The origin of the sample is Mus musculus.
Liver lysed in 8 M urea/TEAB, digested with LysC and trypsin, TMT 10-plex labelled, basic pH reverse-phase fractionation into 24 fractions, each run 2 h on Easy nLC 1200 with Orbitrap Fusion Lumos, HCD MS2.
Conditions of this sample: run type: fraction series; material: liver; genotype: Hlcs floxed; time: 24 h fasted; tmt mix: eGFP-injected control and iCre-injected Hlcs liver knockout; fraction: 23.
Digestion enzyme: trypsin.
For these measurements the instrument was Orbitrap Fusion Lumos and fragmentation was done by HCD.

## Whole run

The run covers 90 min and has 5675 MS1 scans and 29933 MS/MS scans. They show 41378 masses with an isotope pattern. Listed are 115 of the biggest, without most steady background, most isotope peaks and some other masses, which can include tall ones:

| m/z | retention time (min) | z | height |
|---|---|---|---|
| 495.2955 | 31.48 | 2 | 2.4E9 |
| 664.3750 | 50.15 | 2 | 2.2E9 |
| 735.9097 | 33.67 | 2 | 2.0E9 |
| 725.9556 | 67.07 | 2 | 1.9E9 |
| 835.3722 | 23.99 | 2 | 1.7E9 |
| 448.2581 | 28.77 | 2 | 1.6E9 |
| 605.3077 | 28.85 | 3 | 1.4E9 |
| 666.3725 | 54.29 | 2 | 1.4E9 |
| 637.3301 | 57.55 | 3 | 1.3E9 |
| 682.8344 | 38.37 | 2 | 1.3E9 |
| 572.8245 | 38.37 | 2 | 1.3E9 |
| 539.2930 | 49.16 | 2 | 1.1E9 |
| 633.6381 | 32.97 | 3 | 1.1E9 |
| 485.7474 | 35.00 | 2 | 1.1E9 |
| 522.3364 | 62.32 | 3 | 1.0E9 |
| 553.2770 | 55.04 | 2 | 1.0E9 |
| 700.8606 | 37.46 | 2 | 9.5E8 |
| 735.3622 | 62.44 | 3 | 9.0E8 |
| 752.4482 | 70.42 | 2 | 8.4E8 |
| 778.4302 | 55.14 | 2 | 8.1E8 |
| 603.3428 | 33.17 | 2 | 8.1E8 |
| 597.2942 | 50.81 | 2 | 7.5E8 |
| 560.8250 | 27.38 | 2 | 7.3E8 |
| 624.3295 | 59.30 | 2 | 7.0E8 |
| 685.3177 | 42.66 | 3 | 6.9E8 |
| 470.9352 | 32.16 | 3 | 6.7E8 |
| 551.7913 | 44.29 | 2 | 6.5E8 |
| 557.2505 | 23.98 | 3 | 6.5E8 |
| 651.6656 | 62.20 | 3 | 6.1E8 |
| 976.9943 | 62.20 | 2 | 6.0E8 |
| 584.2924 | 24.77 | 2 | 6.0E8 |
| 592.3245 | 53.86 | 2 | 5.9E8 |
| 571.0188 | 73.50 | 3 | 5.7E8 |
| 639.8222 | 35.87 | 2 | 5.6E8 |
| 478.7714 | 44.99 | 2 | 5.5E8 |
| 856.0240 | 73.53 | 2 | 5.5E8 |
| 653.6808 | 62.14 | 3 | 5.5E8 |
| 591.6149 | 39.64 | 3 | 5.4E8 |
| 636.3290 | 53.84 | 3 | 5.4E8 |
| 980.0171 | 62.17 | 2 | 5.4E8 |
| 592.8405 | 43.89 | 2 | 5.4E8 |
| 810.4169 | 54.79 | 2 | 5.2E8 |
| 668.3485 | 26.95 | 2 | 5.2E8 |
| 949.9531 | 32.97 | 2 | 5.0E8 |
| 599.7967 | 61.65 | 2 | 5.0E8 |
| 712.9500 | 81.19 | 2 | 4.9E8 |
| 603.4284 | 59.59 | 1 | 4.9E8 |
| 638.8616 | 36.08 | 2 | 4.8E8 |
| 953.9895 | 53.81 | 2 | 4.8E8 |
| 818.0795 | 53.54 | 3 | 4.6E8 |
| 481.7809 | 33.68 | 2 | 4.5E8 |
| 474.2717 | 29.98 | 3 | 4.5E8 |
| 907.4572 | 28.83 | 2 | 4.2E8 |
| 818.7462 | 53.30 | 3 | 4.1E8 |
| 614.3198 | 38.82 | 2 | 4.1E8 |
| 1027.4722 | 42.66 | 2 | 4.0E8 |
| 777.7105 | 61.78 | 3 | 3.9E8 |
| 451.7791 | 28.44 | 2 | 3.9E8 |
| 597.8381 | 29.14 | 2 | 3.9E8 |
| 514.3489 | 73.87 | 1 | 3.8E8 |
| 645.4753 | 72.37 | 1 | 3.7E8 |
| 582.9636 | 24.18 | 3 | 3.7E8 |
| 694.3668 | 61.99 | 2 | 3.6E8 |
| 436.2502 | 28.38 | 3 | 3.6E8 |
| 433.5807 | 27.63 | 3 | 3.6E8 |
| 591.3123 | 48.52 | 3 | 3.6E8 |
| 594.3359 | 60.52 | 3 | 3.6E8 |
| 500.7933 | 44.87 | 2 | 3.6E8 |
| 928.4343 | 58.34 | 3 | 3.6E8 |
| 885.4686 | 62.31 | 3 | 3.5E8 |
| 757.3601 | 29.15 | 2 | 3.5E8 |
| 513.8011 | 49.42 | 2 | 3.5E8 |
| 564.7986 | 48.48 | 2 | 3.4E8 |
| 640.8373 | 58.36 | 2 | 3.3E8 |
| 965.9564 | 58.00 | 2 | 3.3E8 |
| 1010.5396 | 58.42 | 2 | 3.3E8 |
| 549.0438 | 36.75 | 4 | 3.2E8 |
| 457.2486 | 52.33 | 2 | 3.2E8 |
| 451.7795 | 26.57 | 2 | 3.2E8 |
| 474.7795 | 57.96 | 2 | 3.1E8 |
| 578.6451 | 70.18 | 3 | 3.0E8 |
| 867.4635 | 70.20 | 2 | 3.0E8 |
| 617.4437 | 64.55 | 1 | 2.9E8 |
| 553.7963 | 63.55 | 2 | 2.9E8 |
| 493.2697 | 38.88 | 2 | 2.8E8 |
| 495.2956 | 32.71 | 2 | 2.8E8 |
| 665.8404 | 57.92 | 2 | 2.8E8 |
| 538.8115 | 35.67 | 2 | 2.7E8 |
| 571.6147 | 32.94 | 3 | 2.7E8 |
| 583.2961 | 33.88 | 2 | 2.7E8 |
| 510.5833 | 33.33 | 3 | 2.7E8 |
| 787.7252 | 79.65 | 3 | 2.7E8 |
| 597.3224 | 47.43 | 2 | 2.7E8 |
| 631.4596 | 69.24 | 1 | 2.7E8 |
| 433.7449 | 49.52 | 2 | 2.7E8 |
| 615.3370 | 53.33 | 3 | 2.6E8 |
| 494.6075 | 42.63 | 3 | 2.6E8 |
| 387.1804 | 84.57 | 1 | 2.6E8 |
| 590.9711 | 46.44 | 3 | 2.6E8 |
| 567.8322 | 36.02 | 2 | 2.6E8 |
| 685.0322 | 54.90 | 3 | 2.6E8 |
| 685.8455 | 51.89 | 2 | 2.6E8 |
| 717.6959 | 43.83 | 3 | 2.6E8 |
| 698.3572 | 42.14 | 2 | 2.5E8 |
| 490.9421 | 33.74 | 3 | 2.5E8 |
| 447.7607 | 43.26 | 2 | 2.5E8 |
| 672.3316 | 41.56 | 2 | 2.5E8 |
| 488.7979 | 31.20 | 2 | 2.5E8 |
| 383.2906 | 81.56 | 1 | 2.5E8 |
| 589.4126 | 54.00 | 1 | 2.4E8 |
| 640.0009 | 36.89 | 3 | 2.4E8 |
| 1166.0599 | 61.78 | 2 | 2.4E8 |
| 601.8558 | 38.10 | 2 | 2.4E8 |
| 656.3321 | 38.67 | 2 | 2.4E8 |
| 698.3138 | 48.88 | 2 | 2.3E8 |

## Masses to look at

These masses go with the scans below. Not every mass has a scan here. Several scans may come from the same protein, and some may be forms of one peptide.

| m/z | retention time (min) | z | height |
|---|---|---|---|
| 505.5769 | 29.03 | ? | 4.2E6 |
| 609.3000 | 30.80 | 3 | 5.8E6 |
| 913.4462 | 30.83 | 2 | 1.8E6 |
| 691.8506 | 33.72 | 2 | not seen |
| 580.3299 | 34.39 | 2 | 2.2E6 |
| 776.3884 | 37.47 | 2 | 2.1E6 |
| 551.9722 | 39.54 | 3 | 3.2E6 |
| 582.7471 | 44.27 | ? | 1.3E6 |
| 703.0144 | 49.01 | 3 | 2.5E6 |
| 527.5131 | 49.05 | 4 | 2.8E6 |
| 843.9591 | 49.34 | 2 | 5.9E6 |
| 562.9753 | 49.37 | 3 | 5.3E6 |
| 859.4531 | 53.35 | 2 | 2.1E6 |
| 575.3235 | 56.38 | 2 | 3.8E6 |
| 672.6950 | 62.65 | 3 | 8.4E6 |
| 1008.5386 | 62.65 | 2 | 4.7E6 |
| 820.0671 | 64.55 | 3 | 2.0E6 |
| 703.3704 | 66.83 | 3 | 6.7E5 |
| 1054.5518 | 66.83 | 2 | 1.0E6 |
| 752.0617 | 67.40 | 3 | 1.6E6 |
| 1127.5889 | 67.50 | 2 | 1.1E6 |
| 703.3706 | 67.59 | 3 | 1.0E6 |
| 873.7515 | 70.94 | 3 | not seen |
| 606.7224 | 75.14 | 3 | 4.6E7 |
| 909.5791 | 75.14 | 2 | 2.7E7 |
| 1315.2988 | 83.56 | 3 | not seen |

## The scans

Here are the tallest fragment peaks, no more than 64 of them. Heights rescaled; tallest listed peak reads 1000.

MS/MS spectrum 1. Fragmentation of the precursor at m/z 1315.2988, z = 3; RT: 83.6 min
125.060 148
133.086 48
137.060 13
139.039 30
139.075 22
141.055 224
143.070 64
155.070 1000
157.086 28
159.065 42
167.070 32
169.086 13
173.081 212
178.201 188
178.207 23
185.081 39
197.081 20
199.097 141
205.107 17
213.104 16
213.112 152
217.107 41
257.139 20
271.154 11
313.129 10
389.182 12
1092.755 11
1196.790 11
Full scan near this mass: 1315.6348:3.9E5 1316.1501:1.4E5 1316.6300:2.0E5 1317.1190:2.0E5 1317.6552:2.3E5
Peak assignments: none
Leading candidate: unassigned

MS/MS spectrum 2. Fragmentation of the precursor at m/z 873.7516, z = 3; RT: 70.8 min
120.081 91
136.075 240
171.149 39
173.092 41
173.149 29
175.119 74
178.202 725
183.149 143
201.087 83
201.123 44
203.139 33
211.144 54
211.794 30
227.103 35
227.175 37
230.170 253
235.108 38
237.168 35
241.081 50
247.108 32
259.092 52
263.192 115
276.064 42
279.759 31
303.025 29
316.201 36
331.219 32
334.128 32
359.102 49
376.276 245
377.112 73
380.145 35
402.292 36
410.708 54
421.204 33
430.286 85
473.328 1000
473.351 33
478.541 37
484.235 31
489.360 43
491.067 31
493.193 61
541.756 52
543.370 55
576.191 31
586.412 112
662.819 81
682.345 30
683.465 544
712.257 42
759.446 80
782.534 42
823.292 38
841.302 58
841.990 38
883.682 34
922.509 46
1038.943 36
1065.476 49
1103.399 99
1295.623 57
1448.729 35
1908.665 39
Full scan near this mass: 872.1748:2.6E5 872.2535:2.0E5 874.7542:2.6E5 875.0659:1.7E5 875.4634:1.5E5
Peak assignments:
120.08  F immonium
136.08  Y immonium
175.12  y_1
230.17  intact tag
331.22  y_2
402.29  a_2
410.71  y_6^2
430.29  b_2
541.76  y_8^2
543.37  b_3
662.82  y_10^2
759.45  b_5
922.51  b_6
1038.94  y_16^2
1065.48  y_8-NH3
1295.62  b_9
Leading candidate: (tmt)-SIISEYEEDLEFDESC(cam)LRR, high, 95%

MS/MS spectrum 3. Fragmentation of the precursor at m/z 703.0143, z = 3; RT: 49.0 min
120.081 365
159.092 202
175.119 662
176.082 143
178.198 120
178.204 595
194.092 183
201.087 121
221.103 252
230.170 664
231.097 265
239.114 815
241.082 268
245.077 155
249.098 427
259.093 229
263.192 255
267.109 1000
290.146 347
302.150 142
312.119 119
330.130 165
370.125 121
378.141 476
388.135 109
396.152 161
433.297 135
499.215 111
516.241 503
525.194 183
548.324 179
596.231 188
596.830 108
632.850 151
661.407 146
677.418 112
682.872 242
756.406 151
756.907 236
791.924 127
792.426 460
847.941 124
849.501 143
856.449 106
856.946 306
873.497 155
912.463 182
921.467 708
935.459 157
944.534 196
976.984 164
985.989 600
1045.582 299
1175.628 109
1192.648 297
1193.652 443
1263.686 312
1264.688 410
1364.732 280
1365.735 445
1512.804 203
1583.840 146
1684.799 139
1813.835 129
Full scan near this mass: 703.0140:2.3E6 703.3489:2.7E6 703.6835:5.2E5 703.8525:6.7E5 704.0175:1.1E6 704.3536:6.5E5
Peak assignments:
120.08  F immonium
175.12  y_1
201.09  internal EA
230.17  intact tag
231.10  internal EE-CO
239.11  a_2
241.08  internal EE-H2O
245.08  internal ED
249.10  b_2-H2O
259.09  internal EE
267.11  b_2
290.15  y_2
312.12  internal EEA-H2O
330.13  internal EEA
370.13  internal EEE-H2O
378.14  b_3-H2O
388.14  internal EEE
396.15  b_3
499.22  y_4-NH3
516.24  y_4
525.19  b_4
596.23  b_5
596.83  y_8^2
677.42  internal FTAK(tmt)
682.87  y_10^2
756.41  y_11^2
756.91  y_11^2 13C
791.92  y_12^2
856.45  y_13^2
873.50  y_5
944.53  y_6
976.98  y_15-NH3^2
1045.58  y_7
1175.63  y_8-NH3
1192.65  y_8
1263.69  y_9
1264.69  y_9 13C
1364.73  y_10
1365.74  y_10 13C
Leading candidate: HEEEAFTAFTAK(tmt)PEDR, very high, 99%

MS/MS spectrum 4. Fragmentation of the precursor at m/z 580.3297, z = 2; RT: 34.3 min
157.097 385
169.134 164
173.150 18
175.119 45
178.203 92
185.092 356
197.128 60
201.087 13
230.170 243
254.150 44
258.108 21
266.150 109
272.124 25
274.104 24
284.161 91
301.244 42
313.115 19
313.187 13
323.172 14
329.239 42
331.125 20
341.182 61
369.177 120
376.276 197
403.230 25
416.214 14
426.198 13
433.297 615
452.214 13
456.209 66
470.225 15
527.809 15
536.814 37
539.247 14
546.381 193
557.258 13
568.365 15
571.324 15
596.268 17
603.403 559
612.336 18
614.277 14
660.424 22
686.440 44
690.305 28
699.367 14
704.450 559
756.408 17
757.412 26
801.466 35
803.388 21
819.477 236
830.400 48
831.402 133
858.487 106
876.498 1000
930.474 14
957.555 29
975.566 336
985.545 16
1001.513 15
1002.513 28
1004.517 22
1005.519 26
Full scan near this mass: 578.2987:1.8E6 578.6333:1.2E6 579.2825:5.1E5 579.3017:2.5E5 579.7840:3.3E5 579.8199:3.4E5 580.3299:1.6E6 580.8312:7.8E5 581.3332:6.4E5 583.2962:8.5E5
Peak assignments:
157.10  a_2
169.13  internal PV-CO
185.09  b_2
197.13  internal PV
230.17  intact tag
254.15  internal PVG
266.15  b_3-H2O
272.12  internal VGD
274.10  internal GDT
284.16  b_3
313.19  a_4
323.17  b_4-H2O
331.13  internal GDTG
341.18  b_4
369.18  internal PVGD
376.28  y_1
433.30  y_2
456.21  b_5
470.23  internal PVGDT
527.81  y_9-H2O^2
536.81  y_9^2
539.25  b_6-H2O
546.38  y_3
557.26  b_6
571.32  precursor-H2O^2
596.27  b_7-H2O
603.40  y_4
614.28  b_7
686.44  y_5-H2O
704.45  y_5
801.47  y_6-H2O
819.48  y_6
858.49  y_7-H2O
876.50  y_7
957.56  y_8-H2O
975.57  y_8
Leading candidate: SPVGDTGLGK(tmt), very high, 99%

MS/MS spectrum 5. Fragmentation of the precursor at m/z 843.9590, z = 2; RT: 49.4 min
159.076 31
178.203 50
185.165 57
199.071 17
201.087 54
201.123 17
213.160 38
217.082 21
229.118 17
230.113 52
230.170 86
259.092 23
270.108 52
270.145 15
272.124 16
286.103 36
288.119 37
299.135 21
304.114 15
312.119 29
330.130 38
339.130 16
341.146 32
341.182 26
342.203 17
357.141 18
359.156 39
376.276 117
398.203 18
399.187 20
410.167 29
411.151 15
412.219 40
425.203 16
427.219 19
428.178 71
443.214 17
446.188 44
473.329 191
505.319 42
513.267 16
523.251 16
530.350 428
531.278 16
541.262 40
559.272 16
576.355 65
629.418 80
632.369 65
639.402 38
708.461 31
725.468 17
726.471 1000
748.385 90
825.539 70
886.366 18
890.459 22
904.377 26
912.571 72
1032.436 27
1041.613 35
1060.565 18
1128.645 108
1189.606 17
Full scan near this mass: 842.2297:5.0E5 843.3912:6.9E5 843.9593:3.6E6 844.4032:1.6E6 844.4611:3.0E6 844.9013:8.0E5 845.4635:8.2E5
Peak assignments:
159.08  b_2
199.07  internal ES-H2O
201.09  internal AE
201.12  internal SI
217.08  internal ES
230.11  b_3
230.17  intact tag
270.11  internal AES-H2O
272.12  internal AAE
286.10  internal SES-H2O
288.12  internal AES
304.11  internal SES
341.15  b_4-H2O
359.16  b_4
376.28  y_1
428.18  b_5-H2O
446.19  b_5
473.33  y_2
530.35  y_3
531.28  a_6
541.26  b_6-H2O
559.27  b_6
629.42  y_4
726.47  y_5
825.54  y_6
912.57  y_7
1041.61  y_8
1128.65  y_9
Leading candidate: SAAESISESVPVGPK(tmt), very high, 99%

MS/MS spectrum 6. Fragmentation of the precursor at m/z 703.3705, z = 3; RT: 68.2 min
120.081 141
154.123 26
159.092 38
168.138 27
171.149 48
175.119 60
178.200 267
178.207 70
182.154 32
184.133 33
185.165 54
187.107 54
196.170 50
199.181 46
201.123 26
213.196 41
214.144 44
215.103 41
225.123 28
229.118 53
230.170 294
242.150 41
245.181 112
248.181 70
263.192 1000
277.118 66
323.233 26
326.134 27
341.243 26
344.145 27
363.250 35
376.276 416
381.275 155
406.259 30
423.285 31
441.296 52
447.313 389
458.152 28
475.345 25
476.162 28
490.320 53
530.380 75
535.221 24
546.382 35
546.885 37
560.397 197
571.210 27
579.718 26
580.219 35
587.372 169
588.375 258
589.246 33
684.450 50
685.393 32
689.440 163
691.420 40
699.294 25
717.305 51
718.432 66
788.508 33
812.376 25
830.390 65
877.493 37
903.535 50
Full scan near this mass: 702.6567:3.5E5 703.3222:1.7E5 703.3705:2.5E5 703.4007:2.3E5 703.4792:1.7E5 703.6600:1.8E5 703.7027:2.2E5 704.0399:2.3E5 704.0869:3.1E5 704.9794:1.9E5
Peak assignments:
120.08  F immonium
225.12  b_2-NH3
230.17  intact tag
242.15  b_2
326.13  internal EVD-H2O
344.15  internal EVD
376.28  y_1
447.31  y_2
560.40  y_3
689.44  y_4
699.29  b_7-H2O
717.31  b_7
788.51  y_5
812.38  b_8-H2O
830.39  b_8
903.54  y_6
Leading candidate: LQSSDGEIFEVDVEIAK(tmt), very high, 99%

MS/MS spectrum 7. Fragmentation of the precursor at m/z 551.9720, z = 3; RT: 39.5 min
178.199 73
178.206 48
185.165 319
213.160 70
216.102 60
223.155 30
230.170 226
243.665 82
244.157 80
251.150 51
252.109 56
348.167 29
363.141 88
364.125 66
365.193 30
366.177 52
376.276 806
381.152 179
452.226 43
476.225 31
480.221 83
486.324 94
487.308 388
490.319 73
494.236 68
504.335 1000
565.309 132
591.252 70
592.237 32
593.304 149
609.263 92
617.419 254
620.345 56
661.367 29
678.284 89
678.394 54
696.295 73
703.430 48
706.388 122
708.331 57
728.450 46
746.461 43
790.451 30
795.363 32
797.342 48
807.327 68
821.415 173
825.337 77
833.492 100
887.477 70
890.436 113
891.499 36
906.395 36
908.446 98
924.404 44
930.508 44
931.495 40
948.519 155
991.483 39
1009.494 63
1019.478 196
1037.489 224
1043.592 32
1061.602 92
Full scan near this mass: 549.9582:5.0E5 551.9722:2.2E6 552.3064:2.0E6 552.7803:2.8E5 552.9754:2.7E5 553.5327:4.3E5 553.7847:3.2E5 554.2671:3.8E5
Peak assignments:
185.17  a_2
213.16  b_2
223.16  internal HL-CO
230.17  intact tag
244.16  y_2-NH3^2
251.15  internal HL
252.11  internal NH
363.14  internal ENH-H2O
365.19  internal NHL
366.18  internal HLD
376.28  y_1
381.15  internal ENH
480.22  internal VENH
486.32  y_2-H2O
487.31  y_2-NH3
494.24  internal ENHL
504.34  y_2
565.31  a_5
593.30  b_5
617.42  y_3
678.39  a_6
706.39  b_6
728.45  y_4-H2O
746.46  y_4
821.42  b_7
833.49  y_5
890.44  b_8-H2O
908.45  b_8
930.51  y_6-H2O
931.50  y_6-NH3
948.52  y_6
1009.49  a_9
1019.48  b_9-H2O
1037.49  b_9
1043.59  y_7-H2O
1061.60  y_7
Leading candidate: LVENHLDSEIQK(tmt), very high, 99%

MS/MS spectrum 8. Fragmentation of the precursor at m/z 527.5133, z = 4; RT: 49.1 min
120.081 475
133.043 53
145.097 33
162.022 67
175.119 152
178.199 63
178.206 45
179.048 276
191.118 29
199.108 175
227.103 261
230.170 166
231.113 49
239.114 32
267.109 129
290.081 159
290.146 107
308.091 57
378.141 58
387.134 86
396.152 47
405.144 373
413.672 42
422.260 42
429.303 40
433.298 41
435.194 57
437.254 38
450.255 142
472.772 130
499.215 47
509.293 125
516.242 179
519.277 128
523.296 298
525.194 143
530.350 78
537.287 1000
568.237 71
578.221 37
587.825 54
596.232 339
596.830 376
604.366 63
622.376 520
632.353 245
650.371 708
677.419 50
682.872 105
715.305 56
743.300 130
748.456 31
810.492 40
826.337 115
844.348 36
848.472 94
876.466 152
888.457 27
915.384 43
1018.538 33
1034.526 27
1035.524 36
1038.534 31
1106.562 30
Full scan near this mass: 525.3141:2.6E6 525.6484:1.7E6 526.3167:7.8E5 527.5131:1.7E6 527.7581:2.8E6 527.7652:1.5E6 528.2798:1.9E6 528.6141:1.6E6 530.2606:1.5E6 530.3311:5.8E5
The same neutral mass as scan 3, at another charge and at about the same time. Shared peaks include that scan's b_3, b_4, b_5, y_1, y_2, y_4, y_8^2 and y_10^2.
Peak assignments:
120.08  F immonium
175.12  y_1
230.17  intact tag
239.11  a_2
267.11  b_2
290.15  y_2
378.14  b_3-H2O
396.15  b_3
413.67  b_7-H2O^2
437.25  y_5^2
472.77  y_6^2
499.22  y_4-NH3
516.24  y_4
523.30  y_7^2
525.19  b_4
530.35  internal TAK(tmt)
568.24  a_5
578.22  b_5-H2O
587.83  y_8-H2O^2
596.23  b_5
596.83  y_8^2
632.35  y_9^2
677.42  internal FTAK(tmt)
682.87  y_10^2
715.31  a_6
743.30  b_6
826.34  b_7-H2O
844.35  b_7
915.38  b_8
Leading candidate: HEEEAFTAFTAK(tmt)PEDR, very high, 99%

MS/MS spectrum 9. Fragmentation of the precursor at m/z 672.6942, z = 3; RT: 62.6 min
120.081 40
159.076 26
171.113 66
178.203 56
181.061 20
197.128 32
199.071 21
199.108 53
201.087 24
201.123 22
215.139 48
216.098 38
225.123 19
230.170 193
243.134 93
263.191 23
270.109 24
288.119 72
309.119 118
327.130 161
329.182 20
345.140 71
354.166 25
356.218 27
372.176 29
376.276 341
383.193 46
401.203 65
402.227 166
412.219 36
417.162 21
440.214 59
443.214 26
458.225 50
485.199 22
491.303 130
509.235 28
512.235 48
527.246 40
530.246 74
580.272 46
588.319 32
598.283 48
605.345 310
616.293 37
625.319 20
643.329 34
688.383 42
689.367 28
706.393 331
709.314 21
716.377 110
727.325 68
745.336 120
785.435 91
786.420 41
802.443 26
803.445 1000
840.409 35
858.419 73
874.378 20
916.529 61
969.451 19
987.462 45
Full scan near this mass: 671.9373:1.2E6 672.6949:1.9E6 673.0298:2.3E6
Peak assignments:
159.08  internal SA
171.11  internal PT-CO
199.07  b_2-H2O
199.11  internal PT
201.09  internal AE
201.12  internal IS
215.14  internal EI-CO
216.10  internal SQ
225.12  internal EI-H2O
230.17  intact tag
243.13  internal EI
270.11  internal SAE-H2O
288.12  internal SAE
327.13  b_3-H2O
329.18  internal SQI
345.14  b_3
354.17  internal EIE-H2O
356.22  internal IEL
372.18  internal EIE
376.28  y_1
401.20  internal ISAE
402.23  y_5^2
440.21  b_4-H2O
443.21  internal AEIE
458.23  b_4
491.30  y_2
527.25  b_5-H2O
588.32  y_3-NH3
598.28  b_6-H2O
605.35  y_3
616.29  b_6
688.38  y_4-H2O
689.37  y_4-NH3
706.39  y_4
727.33  b_7-H2O
745.34  b_7
785.44  y_5-H2O
786.42  y_5-NH3
803.45  y_5
840.41  b_8-H2O
858.42  b_8
916.53  y_6
969.45  b_9-H2O
987.46  b_9
Leading candidate: ESQISAEIELLPTNDK(tmt), very high, 99%

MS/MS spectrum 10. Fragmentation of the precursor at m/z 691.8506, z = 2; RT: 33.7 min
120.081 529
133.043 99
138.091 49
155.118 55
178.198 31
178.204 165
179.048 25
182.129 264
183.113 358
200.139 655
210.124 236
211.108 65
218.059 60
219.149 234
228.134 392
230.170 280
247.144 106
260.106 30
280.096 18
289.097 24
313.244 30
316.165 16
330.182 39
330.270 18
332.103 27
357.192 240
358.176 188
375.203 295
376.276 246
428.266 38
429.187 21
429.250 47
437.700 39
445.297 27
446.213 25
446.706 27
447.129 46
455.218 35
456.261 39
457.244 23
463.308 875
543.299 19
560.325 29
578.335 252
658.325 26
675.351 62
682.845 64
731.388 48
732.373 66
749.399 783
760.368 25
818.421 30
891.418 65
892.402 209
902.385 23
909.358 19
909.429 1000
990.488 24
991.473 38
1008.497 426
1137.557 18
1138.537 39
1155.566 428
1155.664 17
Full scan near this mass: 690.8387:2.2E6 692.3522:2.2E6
Peak assignments:
120.08  F immonium
133.04  C(cam) immonium
200.14  a_2
210.12  b_2-H2O
211.11  b_2-NH3
218.06  internal C(cam)G
219.15  internal VF-CO
228.13  b_2
230.17  intact tag
247.14  internal VF
260.11  internal VC(cam)
332.10  internal C(cam)GN
357.19  b_3-H2O
358.18  b_3-NH3
375.20  b_3
376.28  y_1
445.30  y_2-H2O
446.21  y_6-H2O^2
446.71  y_6-NH3^2
447.13  internal C(cam)GND
455.22  y_6^2
456.26  b_4-H2O
457.24  b_4-NH3
463.31  y_2
560.33  y_3-H2O
578.34  y_3
675.35  y_4-NH3
682.85  precursor-H2O^2
731.39  y_5-H2O
732.37  y_5-NH3
749.40  y_5
891.42  y_6-H2O
892.40  y_6-NH3
902.39  b_8-H2O
909.43  y_6
990.49  y_7-H2O
991.47  y_7-NH3
1008.50  y_7
1137.56  y_8-H2O
1138.54  y_8-NH3
1155.57  y_8
Leading candidate: QVFVC(cam)GNDSK(tmt), very high, 99%

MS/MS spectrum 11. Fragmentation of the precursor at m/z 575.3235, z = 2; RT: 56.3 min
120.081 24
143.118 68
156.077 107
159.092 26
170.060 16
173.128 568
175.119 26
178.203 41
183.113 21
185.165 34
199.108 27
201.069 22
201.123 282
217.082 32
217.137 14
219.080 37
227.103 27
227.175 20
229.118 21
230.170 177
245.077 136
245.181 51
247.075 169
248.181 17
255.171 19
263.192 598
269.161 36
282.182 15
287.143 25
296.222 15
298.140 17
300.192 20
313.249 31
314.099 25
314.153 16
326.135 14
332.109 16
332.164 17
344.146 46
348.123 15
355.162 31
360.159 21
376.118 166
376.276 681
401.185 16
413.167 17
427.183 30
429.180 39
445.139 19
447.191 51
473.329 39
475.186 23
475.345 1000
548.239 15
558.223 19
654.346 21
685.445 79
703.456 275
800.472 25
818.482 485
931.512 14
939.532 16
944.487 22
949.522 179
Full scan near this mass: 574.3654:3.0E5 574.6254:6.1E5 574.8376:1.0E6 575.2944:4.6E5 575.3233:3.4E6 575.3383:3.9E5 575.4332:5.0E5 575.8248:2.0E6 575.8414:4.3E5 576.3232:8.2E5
Peak assignments:
173.13  a_2
183.11  b_2-H2O
201.12  b_2
217.08  internal DE-CO
219.08  internal MD-CO
229.12  internal EV
230.17  intact tag
245.08  internal DE
247.08  internal MD
314.15  b_3-H2O
326.14  internal DEV-H2O
332.16  b_3
344.15  internal DEV
360.16  internal LMD
376.12  internal MDE
376.28  y_1
429.18  b_4-H2O
447.19  b_4
475.19  internal MDEV
475.35  y_2
558.22  b_5-H2O
685.45  y_4-H2O
703.46  y_4
800.47  y_5-H2O
818.48  y_5
931.51  y_6-H2O
949.52  y_6
Leading candidate: SLMDEVVK(tmt), very high, 98%

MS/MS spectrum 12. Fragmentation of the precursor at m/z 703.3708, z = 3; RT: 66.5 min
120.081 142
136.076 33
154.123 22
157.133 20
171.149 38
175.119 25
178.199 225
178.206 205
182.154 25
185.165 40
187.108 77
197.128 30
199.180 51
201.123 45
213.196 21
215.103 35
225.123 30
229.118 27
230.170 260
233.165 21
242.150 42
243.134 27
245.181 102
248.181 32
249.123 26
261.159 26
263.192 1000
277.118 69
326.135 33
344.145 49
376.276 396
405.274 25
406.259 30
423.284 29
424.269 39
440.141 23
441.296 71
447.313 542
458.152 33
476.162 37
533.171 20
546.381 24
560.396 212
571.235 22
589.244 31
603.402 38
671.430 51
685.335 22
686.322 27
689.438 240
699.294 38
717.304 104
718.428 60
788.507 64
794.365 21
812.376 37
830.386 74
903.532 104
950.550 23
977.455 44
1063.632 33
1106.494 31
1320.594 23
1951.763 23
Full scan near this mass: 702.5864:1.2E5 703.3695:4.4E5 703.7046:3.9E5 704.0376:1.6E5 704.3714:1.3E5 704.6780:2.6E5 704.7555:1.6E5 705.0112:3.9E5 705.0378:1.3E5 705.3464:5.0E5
The same precursor as scan 6, but 2 min earlier. Shared peaks include that scan's b_7, b_8, y_1, y_2, y_3, y_4, y_5 and y_6.
Peak assignments:
120.08  F immonium
187.11  internal VD-CO
201.12  internal EV-CO
215.10  internal VD
225.12  b_2-NH3
229.12  internal EV
230.17  intact tag
233.17  internal IF-CO
242.15  b_2
243.13  internal EI
249.12  internal FE-CO
261.16  internal IF
277.12  internal FE
326.14  internal EVD-H2O
344.15  internal EVD
376.28  y_1
447.31  y_2
560.40  y_3
571.24  b_6-NH3
671.43  y_4-H2O
689.44  y_4
699.29  b_7-H2O
717.30  b_7
788.51  y_5
812.38  b_8-H2O
830.39  b_8
903.53  y_6
977.46  b_9
1106.49  b_10
1320.59  b_12
Leading candidate: LQSSDGEIFEVDVEIAK(tmt), very high, 99%

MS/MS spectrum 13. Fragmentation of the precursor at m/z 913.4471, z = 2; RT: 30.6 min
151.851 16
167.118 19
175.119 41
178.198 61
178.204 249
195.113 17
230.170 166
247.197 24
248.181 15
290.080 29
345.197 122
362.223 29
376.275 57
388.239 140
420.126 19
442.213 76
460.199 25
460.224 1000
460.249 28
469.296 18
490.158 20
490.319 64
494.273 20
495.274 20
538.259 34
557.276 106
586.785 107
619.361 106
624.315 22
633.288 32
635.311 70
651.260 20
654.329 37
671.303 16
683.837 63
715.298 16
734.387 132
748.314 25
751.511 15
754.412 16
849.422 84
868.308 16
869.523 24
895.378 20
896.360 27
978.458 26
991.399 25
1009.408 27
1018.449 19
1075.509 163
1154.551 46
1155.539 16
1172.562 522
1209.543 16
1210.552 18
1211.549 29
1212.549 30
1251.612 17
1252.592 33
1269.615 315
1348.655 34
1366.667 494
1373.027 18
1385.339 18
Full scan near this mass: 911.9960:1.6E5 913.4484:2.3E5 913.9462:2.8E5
Peak assignments:
167.12  internal PP-CO
195.11  internal PP
230.17  intact tag
345.20  b_1
376.28  y_1
442.21  b_2-H2O
460.22  b_2
490.32  y_2
538.26  y_7^2
557.28  b_3
586.79  y_8^2
619.36  y_3
633.29  internal PPPPED
635.31  y_9^2
651.26  internal PPPEDD
654.33  b_4
683.84  y_10^2
734.39  y_4
849.42  y_5
978.46  y_6
1075.51  y_7
1154.55  y_8-H2O
1155.54  y_8-NH3
1172.56  y_8
1251.61  y_9-H2O
1252.59  y_9-NH3
1269.62  y_9
1348.66  y_10-H2O
1366.67  y_10
Leading candidate: (tmt)-DDPPPPEDDENK(tmt), very high, 99%

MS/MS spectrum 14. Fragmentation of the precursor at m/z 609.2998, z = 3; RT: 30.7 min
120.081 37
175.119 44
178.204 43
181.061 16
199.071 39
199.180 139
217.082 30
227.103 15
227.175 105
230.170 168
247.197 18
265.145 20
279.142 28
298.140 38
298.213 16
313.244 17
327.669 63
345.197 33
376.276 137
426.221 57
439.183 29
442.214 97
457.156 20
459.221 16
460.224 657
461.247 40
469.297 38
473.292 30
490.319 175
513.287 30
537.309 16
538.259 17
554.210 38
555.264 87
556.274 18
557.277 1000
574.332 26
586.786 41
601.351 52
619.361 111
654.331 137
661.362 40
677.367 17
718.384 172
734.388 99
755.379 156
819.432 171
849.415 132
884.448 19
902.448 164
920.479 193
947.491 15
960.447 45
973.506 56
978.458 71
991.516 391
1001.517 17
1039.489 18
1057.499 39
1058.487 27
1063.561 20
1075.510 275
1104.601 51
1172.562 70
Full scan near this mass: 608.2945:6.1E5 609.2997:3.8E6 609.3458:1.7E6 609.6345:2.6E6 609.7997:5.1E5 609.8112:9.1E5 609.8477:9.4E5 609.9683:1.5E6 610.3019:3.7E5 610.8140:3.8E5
Same neutral mass as scan 13, in a different charge state and at about the same time. Shared peaks include scan 13's y_3, y_4, y_5, y_6, y_7, y_7^2, y_8 and y_8^2.
Peak assignments:
227.10  internal PE
230.17  intact tag
345.20  b_1
376.28  y_1
439.18  internal PPED
442.21  b_2-H2O
457.16  internal PEDD
460.22  b_2
473.29  y_2-NH3
490.32  y_2
538.26  y_7^2
554.21  internal PPEDD
557.28  b_3
586.79  y_8^2
601.35  y_3-H2O
619.36  y_3
654.33  b_4
734.39  y_4
849.42  y_5
960.45  y_6-H2O
978.46  y_6
1057.50  y_7-H2O
1058.49  y_7-NH3
1075.51  y_7
1172.56  y_8
Leading candidate: (tmt)-DDPPPPEDDENK(tmt), very high, 99%

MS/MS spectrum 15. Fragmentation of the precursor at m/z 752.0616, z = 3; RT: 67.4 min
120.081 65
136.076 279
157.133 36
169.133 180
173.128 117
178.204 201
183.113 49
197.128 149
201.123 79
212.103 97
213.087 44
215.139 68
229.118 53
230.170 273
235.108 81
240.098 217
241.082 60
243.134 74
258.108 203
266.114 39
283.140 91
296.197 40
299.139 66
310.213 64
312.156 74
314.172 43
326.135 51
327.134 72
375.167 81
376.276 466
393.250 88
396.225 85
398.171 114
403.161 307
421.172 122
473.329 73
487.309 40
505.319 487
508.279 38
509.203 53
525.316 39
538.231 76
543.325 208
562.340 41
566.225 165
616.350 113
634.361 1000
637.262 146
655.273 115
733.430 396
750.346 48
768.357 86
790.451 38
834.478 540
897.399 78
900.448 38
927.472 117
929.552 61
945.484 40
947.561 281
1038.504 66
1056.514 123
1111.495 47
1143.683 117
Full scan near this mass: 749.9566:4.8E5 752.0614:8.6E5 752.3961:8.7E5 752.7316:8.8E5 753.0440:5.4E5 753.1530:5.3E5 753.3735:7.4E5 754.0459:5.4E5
Peak assignments:
136.08  Y immonium
169.13  internal PV-CO
173.13  internal TV-CO
183.11  internal TV-H2O
197.13  internal PV
201.12  internal TV
213.09  internal DP
215.14  internal LT
229.12  internal EV
230.17  intact tag
235.11  internal YA
240.10  b_2-H2O
241.08  b_2-NH3
243.13  internal IE
258.11  b_2
299.14  internal YY-CO
310.21  internal PVL
312.16  internal VDP
314.17  internal AIE
327.13  internal YY
376.28  y_1
398.17  internal YYA
403.16  b_3-H2O
421.17  b_3
487.31  y_2-H2O
505.32  y_2
566.23  b_4-H2O
616.35  y_3-H2O
634.36  y_3
637.26  b_5-H2O
655.27  b_5
733.43  y_4
750.35  b_6-H2O
768.36  b_6
834.48  y_5
897.40  b_7
929.55  y_6-H2O
947.56  y_6
1111.50  b_9
1143.68  y_8
Leading candidate: EQYYAIEVDPVLTVEEK(tmt), very high, 99%

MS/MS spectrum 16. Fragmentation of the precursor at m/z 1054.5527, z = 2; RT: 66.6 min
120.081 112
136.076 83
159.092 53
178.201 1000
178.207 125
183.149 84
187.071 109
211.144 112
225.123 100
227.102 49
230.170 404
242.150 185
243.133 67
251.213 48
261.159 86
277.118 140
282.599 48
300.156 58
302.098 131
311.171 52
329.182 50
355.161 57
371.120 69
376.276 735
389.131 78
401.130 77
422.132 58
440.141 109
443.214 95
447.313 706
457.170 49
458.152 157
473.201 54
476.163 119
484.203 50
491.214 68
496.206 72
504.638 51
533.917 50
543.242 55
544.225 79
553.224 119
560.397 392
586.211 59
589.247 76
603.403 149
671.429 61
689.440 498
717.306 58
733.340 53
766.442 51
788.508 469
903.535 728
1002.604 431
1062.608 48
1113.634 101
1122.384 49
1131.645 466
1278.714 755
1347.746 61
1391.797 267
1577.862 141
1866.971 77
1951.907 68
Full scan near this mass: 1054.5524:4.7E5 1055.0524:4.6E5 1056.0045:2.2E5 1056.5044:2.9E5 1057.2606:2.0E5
The same neutral mass as scan 12, in a different charge state and at about the same time. Recurring here: that scan's b_2, b_7, y_1, y_2, y_3, y_4, y_5 and y_6.
Peak assignments:
120.08  F immonium
187.07  internal GE
225.12  b_2-NH3
230.17  intact tag
242.15  b_2
243.13  internal EI
261.16  internal IF
277.12  internal FE
300.16  internal GEI
302.10  internal DGE
311.17  b_3-H2O
329.18  b_3
376.28  y_1
389.13  internal SDGE
443.21  internal EVDV
447.31  y_2
491.21  internal FEVD
560.40  y_3
671.43  y_4-H2O
689.44  y_4
717.31  b_7
788.51  y_5
903.54  y_6
1002.60  y_7
1113.63  y_8-H2O
1131.65  y_8
1278.71  y_9
1391.80  y_10
1577.86  y_12
Leading candidate: LQSSDGEIFEVDVEIAK(tmt), very high, 99%

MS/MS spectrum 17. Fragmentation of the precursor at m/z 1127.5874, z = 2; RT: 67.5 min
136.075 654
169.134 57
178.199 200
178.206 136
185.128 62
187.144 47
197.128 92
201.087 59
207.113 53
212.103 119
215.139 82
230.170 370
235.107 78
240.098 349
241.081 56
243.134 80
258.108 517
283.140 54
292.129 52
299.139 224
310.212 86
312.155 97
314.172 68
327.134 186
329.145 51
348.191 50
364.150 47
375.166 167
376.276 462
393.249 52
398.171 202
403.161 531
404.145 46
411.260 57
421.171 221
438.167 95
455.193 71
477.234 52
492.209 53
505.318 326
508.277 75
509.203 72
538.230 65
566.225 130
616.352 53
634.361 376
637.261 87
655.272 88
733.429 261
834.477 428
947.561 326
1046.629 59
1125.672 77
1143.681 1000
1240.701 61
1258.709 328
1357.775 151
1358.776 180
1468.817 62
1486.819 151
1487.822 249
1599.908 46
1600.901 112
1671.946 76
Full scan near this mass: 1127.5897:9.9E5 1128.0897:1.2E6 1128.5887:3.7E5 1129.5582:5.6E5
The same neutral mass as scan 15, in a different charge state and at about the same time. Recurring here: scan 15's b_5, y_1, y_2, y_3, y_4, y_5, y_6 and y_8.
Peak assignments:
136.08  Y immonium
169.13  internal PV-CO
185.13  internal AI
187.14  internal LT-CO
197.13  internal PV
207.11  internal YA-CO
215.14  internal LT
230.17  intact tag
235.11  internal YA
240.10  b_2-H2O
241.08  b_2-NH3
243.13  internal IE
258.11  b_2
292.13  internal QY
299.14  internal YY-CO
310.21  internal PVL
312.16  internal VDP
314.17  internal AIE
327.13  internal YY
348.19  internal YAI
376.28  y_1
398.17  internal YYA
403.16  b_3-H2O
404.15  b_3-NH3
411.26  internal PVLT
421.17  b_3
455.19  internal QYY
477.23  internal YAIE
505.32  y_2
566.23  b_4-H2O
616.35  y_3-H2O
634.36  y_3
637.26  b_5-H2O
655.27  b_5
733.43  y_4
834.48  y_5
947.56  y_6
1046.63  y_7
1125.67  y_8-H2O
1143.68  y_8
1240.70  y_9-H2O
1258.71  y_9
1357.78  y_10
1358.78  y_10 13C
1468.82  y_11-H2O
1486.82  y_11
1487.82  y_11 13C
1599.91  y_12
Leading candidate: EQYYAIEVDPVLTVEEK(tmt), very high, 99%

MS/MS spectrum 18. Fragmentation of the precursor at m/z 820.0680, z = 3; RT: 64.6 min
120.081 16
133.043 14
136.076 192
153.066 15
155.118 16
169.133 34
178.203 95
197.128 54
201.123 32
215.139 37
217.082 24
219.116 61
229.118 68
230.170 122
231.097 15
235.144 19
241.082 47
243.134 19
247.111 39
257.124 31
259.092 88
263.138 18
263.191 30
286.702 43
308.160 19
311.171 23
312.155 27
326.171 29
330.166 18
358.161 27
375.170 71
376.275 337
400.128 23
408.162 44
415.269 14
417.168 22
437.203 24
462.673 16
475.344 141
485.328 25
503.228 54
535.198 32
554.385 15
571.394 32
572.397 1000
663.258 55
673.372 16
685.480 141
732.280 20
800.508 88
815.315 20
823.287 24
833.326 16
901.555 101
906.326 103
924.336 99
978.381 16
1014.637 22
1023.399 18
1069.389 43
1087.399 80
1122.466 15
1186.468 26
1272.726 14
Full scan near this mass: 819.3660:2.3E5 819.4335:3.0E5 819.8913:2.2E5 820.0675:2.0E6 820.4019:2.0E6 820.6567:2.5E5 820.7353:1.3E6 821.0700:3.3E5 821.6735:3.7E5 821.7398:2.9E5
Peak assignments:
133.04  C(cam) immonium
136.08  Y immonium
169.13  internal PV-CO
197.13  internal PV
201.12  internal VE-CO
215.14  internal IT
217.08  internal TD
219.12  a_2
229.12  internal VE
230.17  intact tag
231.10  internal EE-CO
235.14  internal YV-CO
241.08  internal EE-H2O
243.13  internal EI
247.11  b_2
257.12  internal QQ
259.09  internal EE
263.14  internal YV
286.70  y_3^2
311.17  b_3-CH4SO
312.16  internal ITD-H2O
326.17  internal DLP
330.17  internal ITD
358.16  internal VEE
375.17  b_3
376.28  y_1
475.34  y_2
503.23  b_4
554.39  y_3-H2O
572.40  y_3
663.26  b_5
685.48  y_4
800.51  y_5
823.29  b_6
901.56  y_6
906.33  b_7-H2O
924.34  b_7
1014.64  y_7
1023.40  b_8-CH4SO
1069.39  b_8-H2O
1087.40  b_8
1122.47  b_9-CH4SO
1186.47  b_9
1272.73  y_9
Leading candidate: M(ox)VQQC(cam)C(cam)TYVEEITDLPVK(tmt), very high, 99%

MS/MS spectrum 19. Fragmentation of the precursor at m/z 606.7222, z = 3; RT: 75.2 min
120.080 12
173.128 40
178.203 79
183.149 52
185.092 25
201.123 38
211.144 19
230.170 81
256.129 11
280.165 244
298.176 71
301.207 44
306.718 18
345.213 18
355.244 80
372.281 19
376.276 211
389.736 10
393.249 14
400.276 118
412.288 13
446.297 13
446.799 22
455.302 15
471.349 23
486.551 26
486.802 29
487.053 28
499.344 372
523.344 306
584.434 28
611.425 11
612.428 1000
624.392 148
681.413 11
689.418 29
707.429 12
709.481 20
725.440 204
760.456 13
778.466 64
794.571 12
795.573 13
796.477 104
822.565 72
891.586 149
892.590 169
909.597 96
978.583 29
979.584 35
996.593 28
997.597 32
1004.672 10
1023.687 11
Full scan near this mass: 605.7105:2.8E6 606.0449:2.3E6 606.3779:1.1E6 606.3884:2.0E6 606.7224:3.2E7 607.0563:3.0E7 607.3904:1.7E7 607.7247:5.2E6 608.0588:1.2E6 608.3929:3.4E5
Peak assignments:
120.08  F immonium
173.13  internal IS-CO
183.15  internal LP-CO
201.12  internal IS
211.14  internal LP
230.17  intact tag
280.17  internal PIS-H2O
298.18  internal PIS
301.21  b_1
372.28  a_2
376.28  y_1
389.74  y_5-H2O^2
400.28  b_2
471.35  a_3
499.34  b_3
523.34  y_2
584.43  a_4
612.43  b_4
624.39  y_3
707.43  y_4-H2O
709.48  b_5
725.44  y_4
778.47  y_5-H2O
794.57  a_6
796.48  y_5
822.57  b_6
891.59  b_7-H2O
892.59  b_7-H2O 13C
909.60  b_7
978.58  y_7-H2O
979.58  y_7-H2O 13C
996.59  y_7
997.60  y_7 13C
1004.67  b_8-H2O
Leading candidate: (tmt)-AVVLPISLATTFK(tmt), very high, 99%

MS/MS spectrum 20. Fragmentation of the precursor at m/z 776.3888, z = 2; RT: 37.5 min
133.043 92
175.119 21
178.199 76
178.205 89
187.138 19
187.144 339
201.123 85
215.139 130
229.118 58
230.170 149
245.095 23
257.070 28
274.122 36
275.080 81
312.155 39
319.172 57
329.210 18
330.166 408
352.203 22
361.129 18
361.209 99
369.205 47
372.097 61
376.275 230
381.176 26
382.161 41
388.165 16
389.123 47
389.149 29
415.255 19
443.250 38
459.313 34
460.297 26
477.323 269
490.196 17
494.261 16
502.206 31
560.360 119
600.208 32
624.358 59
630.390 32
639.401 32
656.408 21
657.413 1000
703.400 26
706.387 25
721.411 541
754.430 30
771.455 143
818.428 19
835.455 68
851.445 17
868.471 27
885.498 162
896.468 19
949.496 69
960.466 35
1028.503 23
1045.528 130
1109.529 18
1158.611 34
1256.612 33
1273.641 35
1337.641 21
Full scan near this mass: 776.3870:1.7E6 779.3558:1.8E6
Peak assignments:
133.04  C(cam) immonium
187.14  a_2
201.12  internal ID-CO
215.14  b_2
229.12  internal ID
230.17  intact tag
245.10  internal PM(ox)
274.12  internal LC(cam)
275.08  internal C(cam)N
312.16  b_3-H2O
330.17  b_3
376.28  y_1
388.17  internal LC(cam)N
389.12  internal C(cam)NN
389.15  internal DLC(cam)
415.26  a_4
443.25  b_4
459.31  y_2-H2O
460.30  y_2-NH3
477.32  y_2
502.21  internal LC(cam)NN
560.36  y_3-CH4SO
624.36  y_3
657.41  y_4-CH4SO
703.40  y_4-H2O
721.41  y_4
771.46  y_5-CH4SO
818.43  y_5-NH3
835.46  y_5
885.50  y_6-CH4SO
949.50  y_6
1045.53  y_7-CH4SO
1109.53  y_7
1158.61  y_8-CH4SO
1273.64  y_9-CH4SO
1337.64  y_9
Leading candidate: TIDLC(cam)NNPM(ox)TK(tmt), very high, 99%

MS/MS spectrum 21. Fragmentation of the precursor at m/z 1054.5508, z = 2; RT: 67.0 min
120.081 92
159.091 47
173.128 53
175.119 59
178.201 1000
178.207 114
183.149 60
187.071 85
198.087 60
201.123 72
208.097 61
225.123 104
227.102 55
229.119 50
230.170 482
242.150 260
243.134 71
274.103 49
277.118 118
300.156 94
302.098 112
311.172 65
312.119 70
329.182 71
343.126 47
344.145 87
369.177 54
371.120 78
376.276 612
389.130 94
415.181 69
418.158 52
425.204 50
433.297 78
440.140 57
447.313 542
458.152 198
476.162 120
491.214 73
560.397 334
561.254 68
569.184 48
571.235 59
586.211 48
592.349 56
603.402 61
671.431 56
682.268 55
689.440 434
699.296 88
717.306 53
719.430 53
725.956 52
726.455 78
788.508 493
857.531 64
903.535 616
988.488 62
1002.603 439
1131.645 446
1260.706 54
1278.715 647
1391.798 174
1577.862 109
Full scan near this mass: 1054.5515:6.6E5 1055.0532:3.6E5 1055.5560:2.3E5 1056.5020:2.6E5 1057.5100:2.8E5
The same neutral mass as scan 6, at another charge. The peaks in common include that scan's b_2, b_7, y_1, y_2, y_3, y_4, y_5 and y_6.
Peak assignments:
120.08  F immonium
187.07  internal GE
201.12  internal EV-CO
225.12  b_2-NH3
229.12  internal EV
230.17  intact tag
242.15  b_2
243.13  internal EI
277.12  internal FE
300.16  internal GEI
302.10  internal DGE
311.17  b_3-H2O
329.18  b_3
344.15  internal EVD
376.28  y_1
389.13  internal SDGE
415.18  internal DGEI
418.16  internal QSSD
447.31  y_2
491.21  internal FEVD
560.40  y_3
571.24  b_6-NH3
671.43  y_4-H2O
689.44  y_4
699.30  b_7-H2O
717.31  b_7
788.51  y_5
903.54  y_6
1002.60  y_7
1131.65  y_8
1260.71  y_9-H2O
1278.72  y_9
1391.80  y_10
1577.86  y_12
Leading candidate: LQSSDGEIFEVDVEIAK(tmt), very high, 99%

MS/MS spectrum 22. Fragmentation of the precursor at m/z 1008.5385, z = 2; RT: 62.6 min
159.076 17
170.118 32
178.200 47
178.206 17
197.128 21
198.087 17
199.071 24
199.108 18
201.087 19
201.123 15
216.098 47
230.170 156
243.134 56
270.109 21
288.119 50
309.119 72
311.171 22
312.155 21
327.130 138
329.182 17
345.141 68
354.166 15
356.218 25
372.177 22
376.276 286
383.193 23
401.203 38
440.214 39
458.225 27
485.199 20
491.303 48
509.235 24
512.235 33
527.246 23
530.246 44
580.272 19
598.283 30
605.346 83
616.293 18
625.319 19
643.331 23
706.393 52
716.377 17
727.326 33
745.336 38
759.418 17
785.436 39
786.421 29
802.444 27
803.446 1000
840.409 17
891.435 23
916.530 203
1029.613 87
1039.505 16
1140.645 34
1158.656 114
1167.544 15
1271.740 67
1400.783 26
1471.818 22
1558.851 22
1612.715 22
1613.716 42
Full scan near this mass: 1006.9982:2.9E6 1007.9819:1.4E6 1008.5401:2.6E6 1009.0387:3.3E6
The same neutral mass as scan 9, at another charge and at about the same time. Shared peaks include that scan's b_6, b_7, y_1, y_2, y_3, y_4, y_5 and y_6.
Peak assignments:
159.08  internal SA
198.09  internal SQ-H2O
199.07  b_2-H2O
199.11  internal PT
201.09  internal AE
201.12  internal IS
216.10  internal SQ
230.17  intact tag
243.13  internal EI
270.11  internal SAE-H2O
288.12  internal SAE
311.17  internal SQI-H2O
327.13  b_3-H2O
329.18  internal SQI
345.14  b_3
354.17  internal EIE-H2O
356.22  internal IEL
372.18  internal EIE
376.28  y_1
401.20  internal ISAE
440.21  b_4-H2O
458.23  b_4
491.30  y_2
527.25  b_5-H2O
598.28  b_6-H2O
605.35  y_3
616.29  b_6
706.39  y_4
727.33  b_7-H2O
745.34  b_7
785.44  y_5-H2O
786.42  y_5-NH3
803.45  y_5
840.41  b_8-H2O
916.53  y_6
1029.61  y_7
1140.65  y_8-H2O
1158.66  y_8
1271.74  y_9
1400.78  y_10
1471.82  y_11
1558.85  y_12
Leading candidate: ESQISAEIELLPTNDK(tmt), very high, 99%

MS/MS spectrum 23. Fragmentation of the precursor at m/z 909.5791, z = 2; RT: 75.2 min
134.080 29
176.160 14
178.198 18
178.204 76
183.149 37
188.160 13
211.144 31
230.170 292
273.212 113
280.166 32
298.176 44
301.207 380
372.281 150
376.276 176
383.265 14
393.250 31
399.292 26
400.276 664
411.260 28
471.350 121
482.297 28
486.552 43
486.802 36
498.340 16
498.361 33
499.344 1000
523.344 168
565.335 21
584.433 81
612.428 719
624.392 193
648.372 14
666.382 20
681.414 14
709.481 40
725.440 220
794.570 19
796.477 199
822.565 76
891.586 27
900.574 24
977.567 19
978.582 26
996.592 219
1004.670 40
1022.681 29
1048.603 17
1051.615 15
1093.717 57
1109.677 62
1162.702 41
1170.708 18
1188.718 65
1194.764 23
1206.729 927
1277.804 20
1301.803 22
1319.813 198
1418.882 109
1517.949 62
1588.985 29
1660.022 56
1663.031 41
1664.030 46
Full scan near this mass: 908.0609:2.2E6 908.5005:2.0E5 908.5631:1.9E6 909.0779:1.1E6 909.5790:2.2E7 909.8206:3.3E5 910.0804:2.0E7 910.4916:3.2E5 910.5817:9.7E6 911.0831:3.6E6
The same neutral mass as scan 19, in a different charge state and at about the same time. The peaks in common include scan 19's b_5, b_6, y_1, y_2, y_3, y_4, y_5 and y_7.
Peak assignments:
183.15  internal LP-CO
211.14  internal LP
230.17  intact tag
273.21  a_1
280.17  internal PIS-H2O
298.18  internal PIS
301.21  b_1
372.28  a_2
376.28  y_1
400.28  b_2
411.26  internal LPIS
471.35  a_3
482.30  internal PISLA
499.34  b_3
523.34  y_2
584.43  a_4
612.43  b_4
624.39  y_3
709.48  b_5
725.44  y_4
794.57  a_6
796.48  y_5
822.57  b_6
891.59  b_7-H2O
900.57  precursor-H2O^2
978.58  y_7-H2O
996.59  y_7
1004.67  b_8-H2O
1022.68  b_8
1093.72  b_9
1109.68  y_8
1188.72  y_9-H2O
1194.76  b_10
1206.73  y_9
1277.80  b_11-H2O
1301.80  y_10-H2O
1319.81  y_10
1418.88  y_11
1517.95  y_12
Leading candidate: (tmt)-AVVLPISLATTFK(tmt), very high, 99%

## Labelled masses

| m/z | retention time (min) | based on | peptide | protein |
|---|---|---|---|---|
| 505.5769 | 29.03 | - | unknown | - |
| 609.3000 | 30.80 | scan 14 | (tmt)-DDPPPPEDDENK(tmt) | Skp1 |
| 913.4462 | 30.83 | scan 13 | (tmt)-DDPPPPEDDENK(tmt) | Skp1 |
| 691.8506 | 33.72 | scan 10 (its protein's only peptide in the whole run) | QVFVC(cam)GNDSK(tmt) | Steap4 (rests on one peptide) |
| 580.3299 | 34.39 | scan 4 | SPVGDTGLGK(tmt) | Tnks1bp1 |
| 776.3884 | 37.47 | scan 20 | TIDLC(cam)NNPM(ox)TK(tmt) | Uggt1 |
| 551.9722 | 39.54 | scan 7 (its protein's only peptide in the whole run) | LVENHLDSEIQK(tmt) | Txndc9 (rests on one peptide) |
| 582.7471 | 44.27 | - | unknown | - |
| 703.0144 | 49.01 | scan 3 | HEEEAFTAFTAK(tmt)PEDR | Mrps34 |
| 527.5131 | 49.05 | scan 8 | HEEEAFTAFTAK(tmt)PEDR | Mrps34 |
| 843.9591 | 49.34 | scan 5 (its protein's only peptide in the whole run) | SAAESISESVPVGPK(tmt) | Usp5 (rests on one peptide) |
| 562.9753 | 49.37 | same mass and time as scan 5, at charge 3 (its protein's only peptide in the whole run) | SAAESISESVPVGPK(tmt) | Usp5 (rests on one peptide) |
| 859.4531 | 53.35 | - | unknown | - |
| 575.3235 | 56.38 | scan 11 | SLMDEVVK(tmt) | Pgk1 |
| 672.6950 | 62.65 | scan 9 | ESQISAEIELLPTNDK(tmt) | Ap2m1 |
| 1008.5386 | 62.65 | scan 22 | ESQISAEIELLPTNDK(tmt) | Ap2m1 |
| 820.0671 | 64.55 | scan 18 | M(ox)VQQC(cam)C(cam)TYVEEITDLPVK(tmt) | Psmd12 |
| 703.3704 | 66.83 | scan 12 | LQSSDGEIFEVDVEIAK(tmt) | Skp1 |
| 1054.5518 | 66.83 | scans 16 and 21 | LQSSDGEIFEVDVEIAK(tmt) | Skp1 |
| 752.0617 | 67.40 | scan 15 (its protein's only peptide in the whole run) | EQYYAIEVDPVLTVEEK(tmt) | Nt5c3a (rests on one peptide) |
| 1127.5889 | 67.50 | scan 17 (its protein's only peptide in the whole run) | EQYYAIEVDPVLTVEEK(tmt) | Nt5c3a (rests on one peptide) |
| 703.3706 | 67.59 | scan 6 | LQSSDGEIFEVDVEIAK(tmt) | Skp1 |
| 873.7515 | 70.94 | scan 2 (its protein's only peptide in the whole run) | (tmt)-SIISEYEEDLEFDESC(cam)LRR | Rpain (rests on one peptide) |
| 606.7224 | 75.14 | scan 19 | (tmt)-AVVLPISLATTFK(tmt) | Cth |
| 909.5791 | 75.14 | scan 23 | (tmt)-AVVLPISLATTFK(tmt) | Cth |
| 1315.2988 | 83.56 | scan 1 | unknown | - |

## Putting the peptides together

- Scans 6, 12, 13, 14, 16 and 21: 2 peptides of S-phase kinase-associated protein 1 (Skp1, Q9WTX5). These scans cover residues 6-22 and 67-78 of its 163 residues.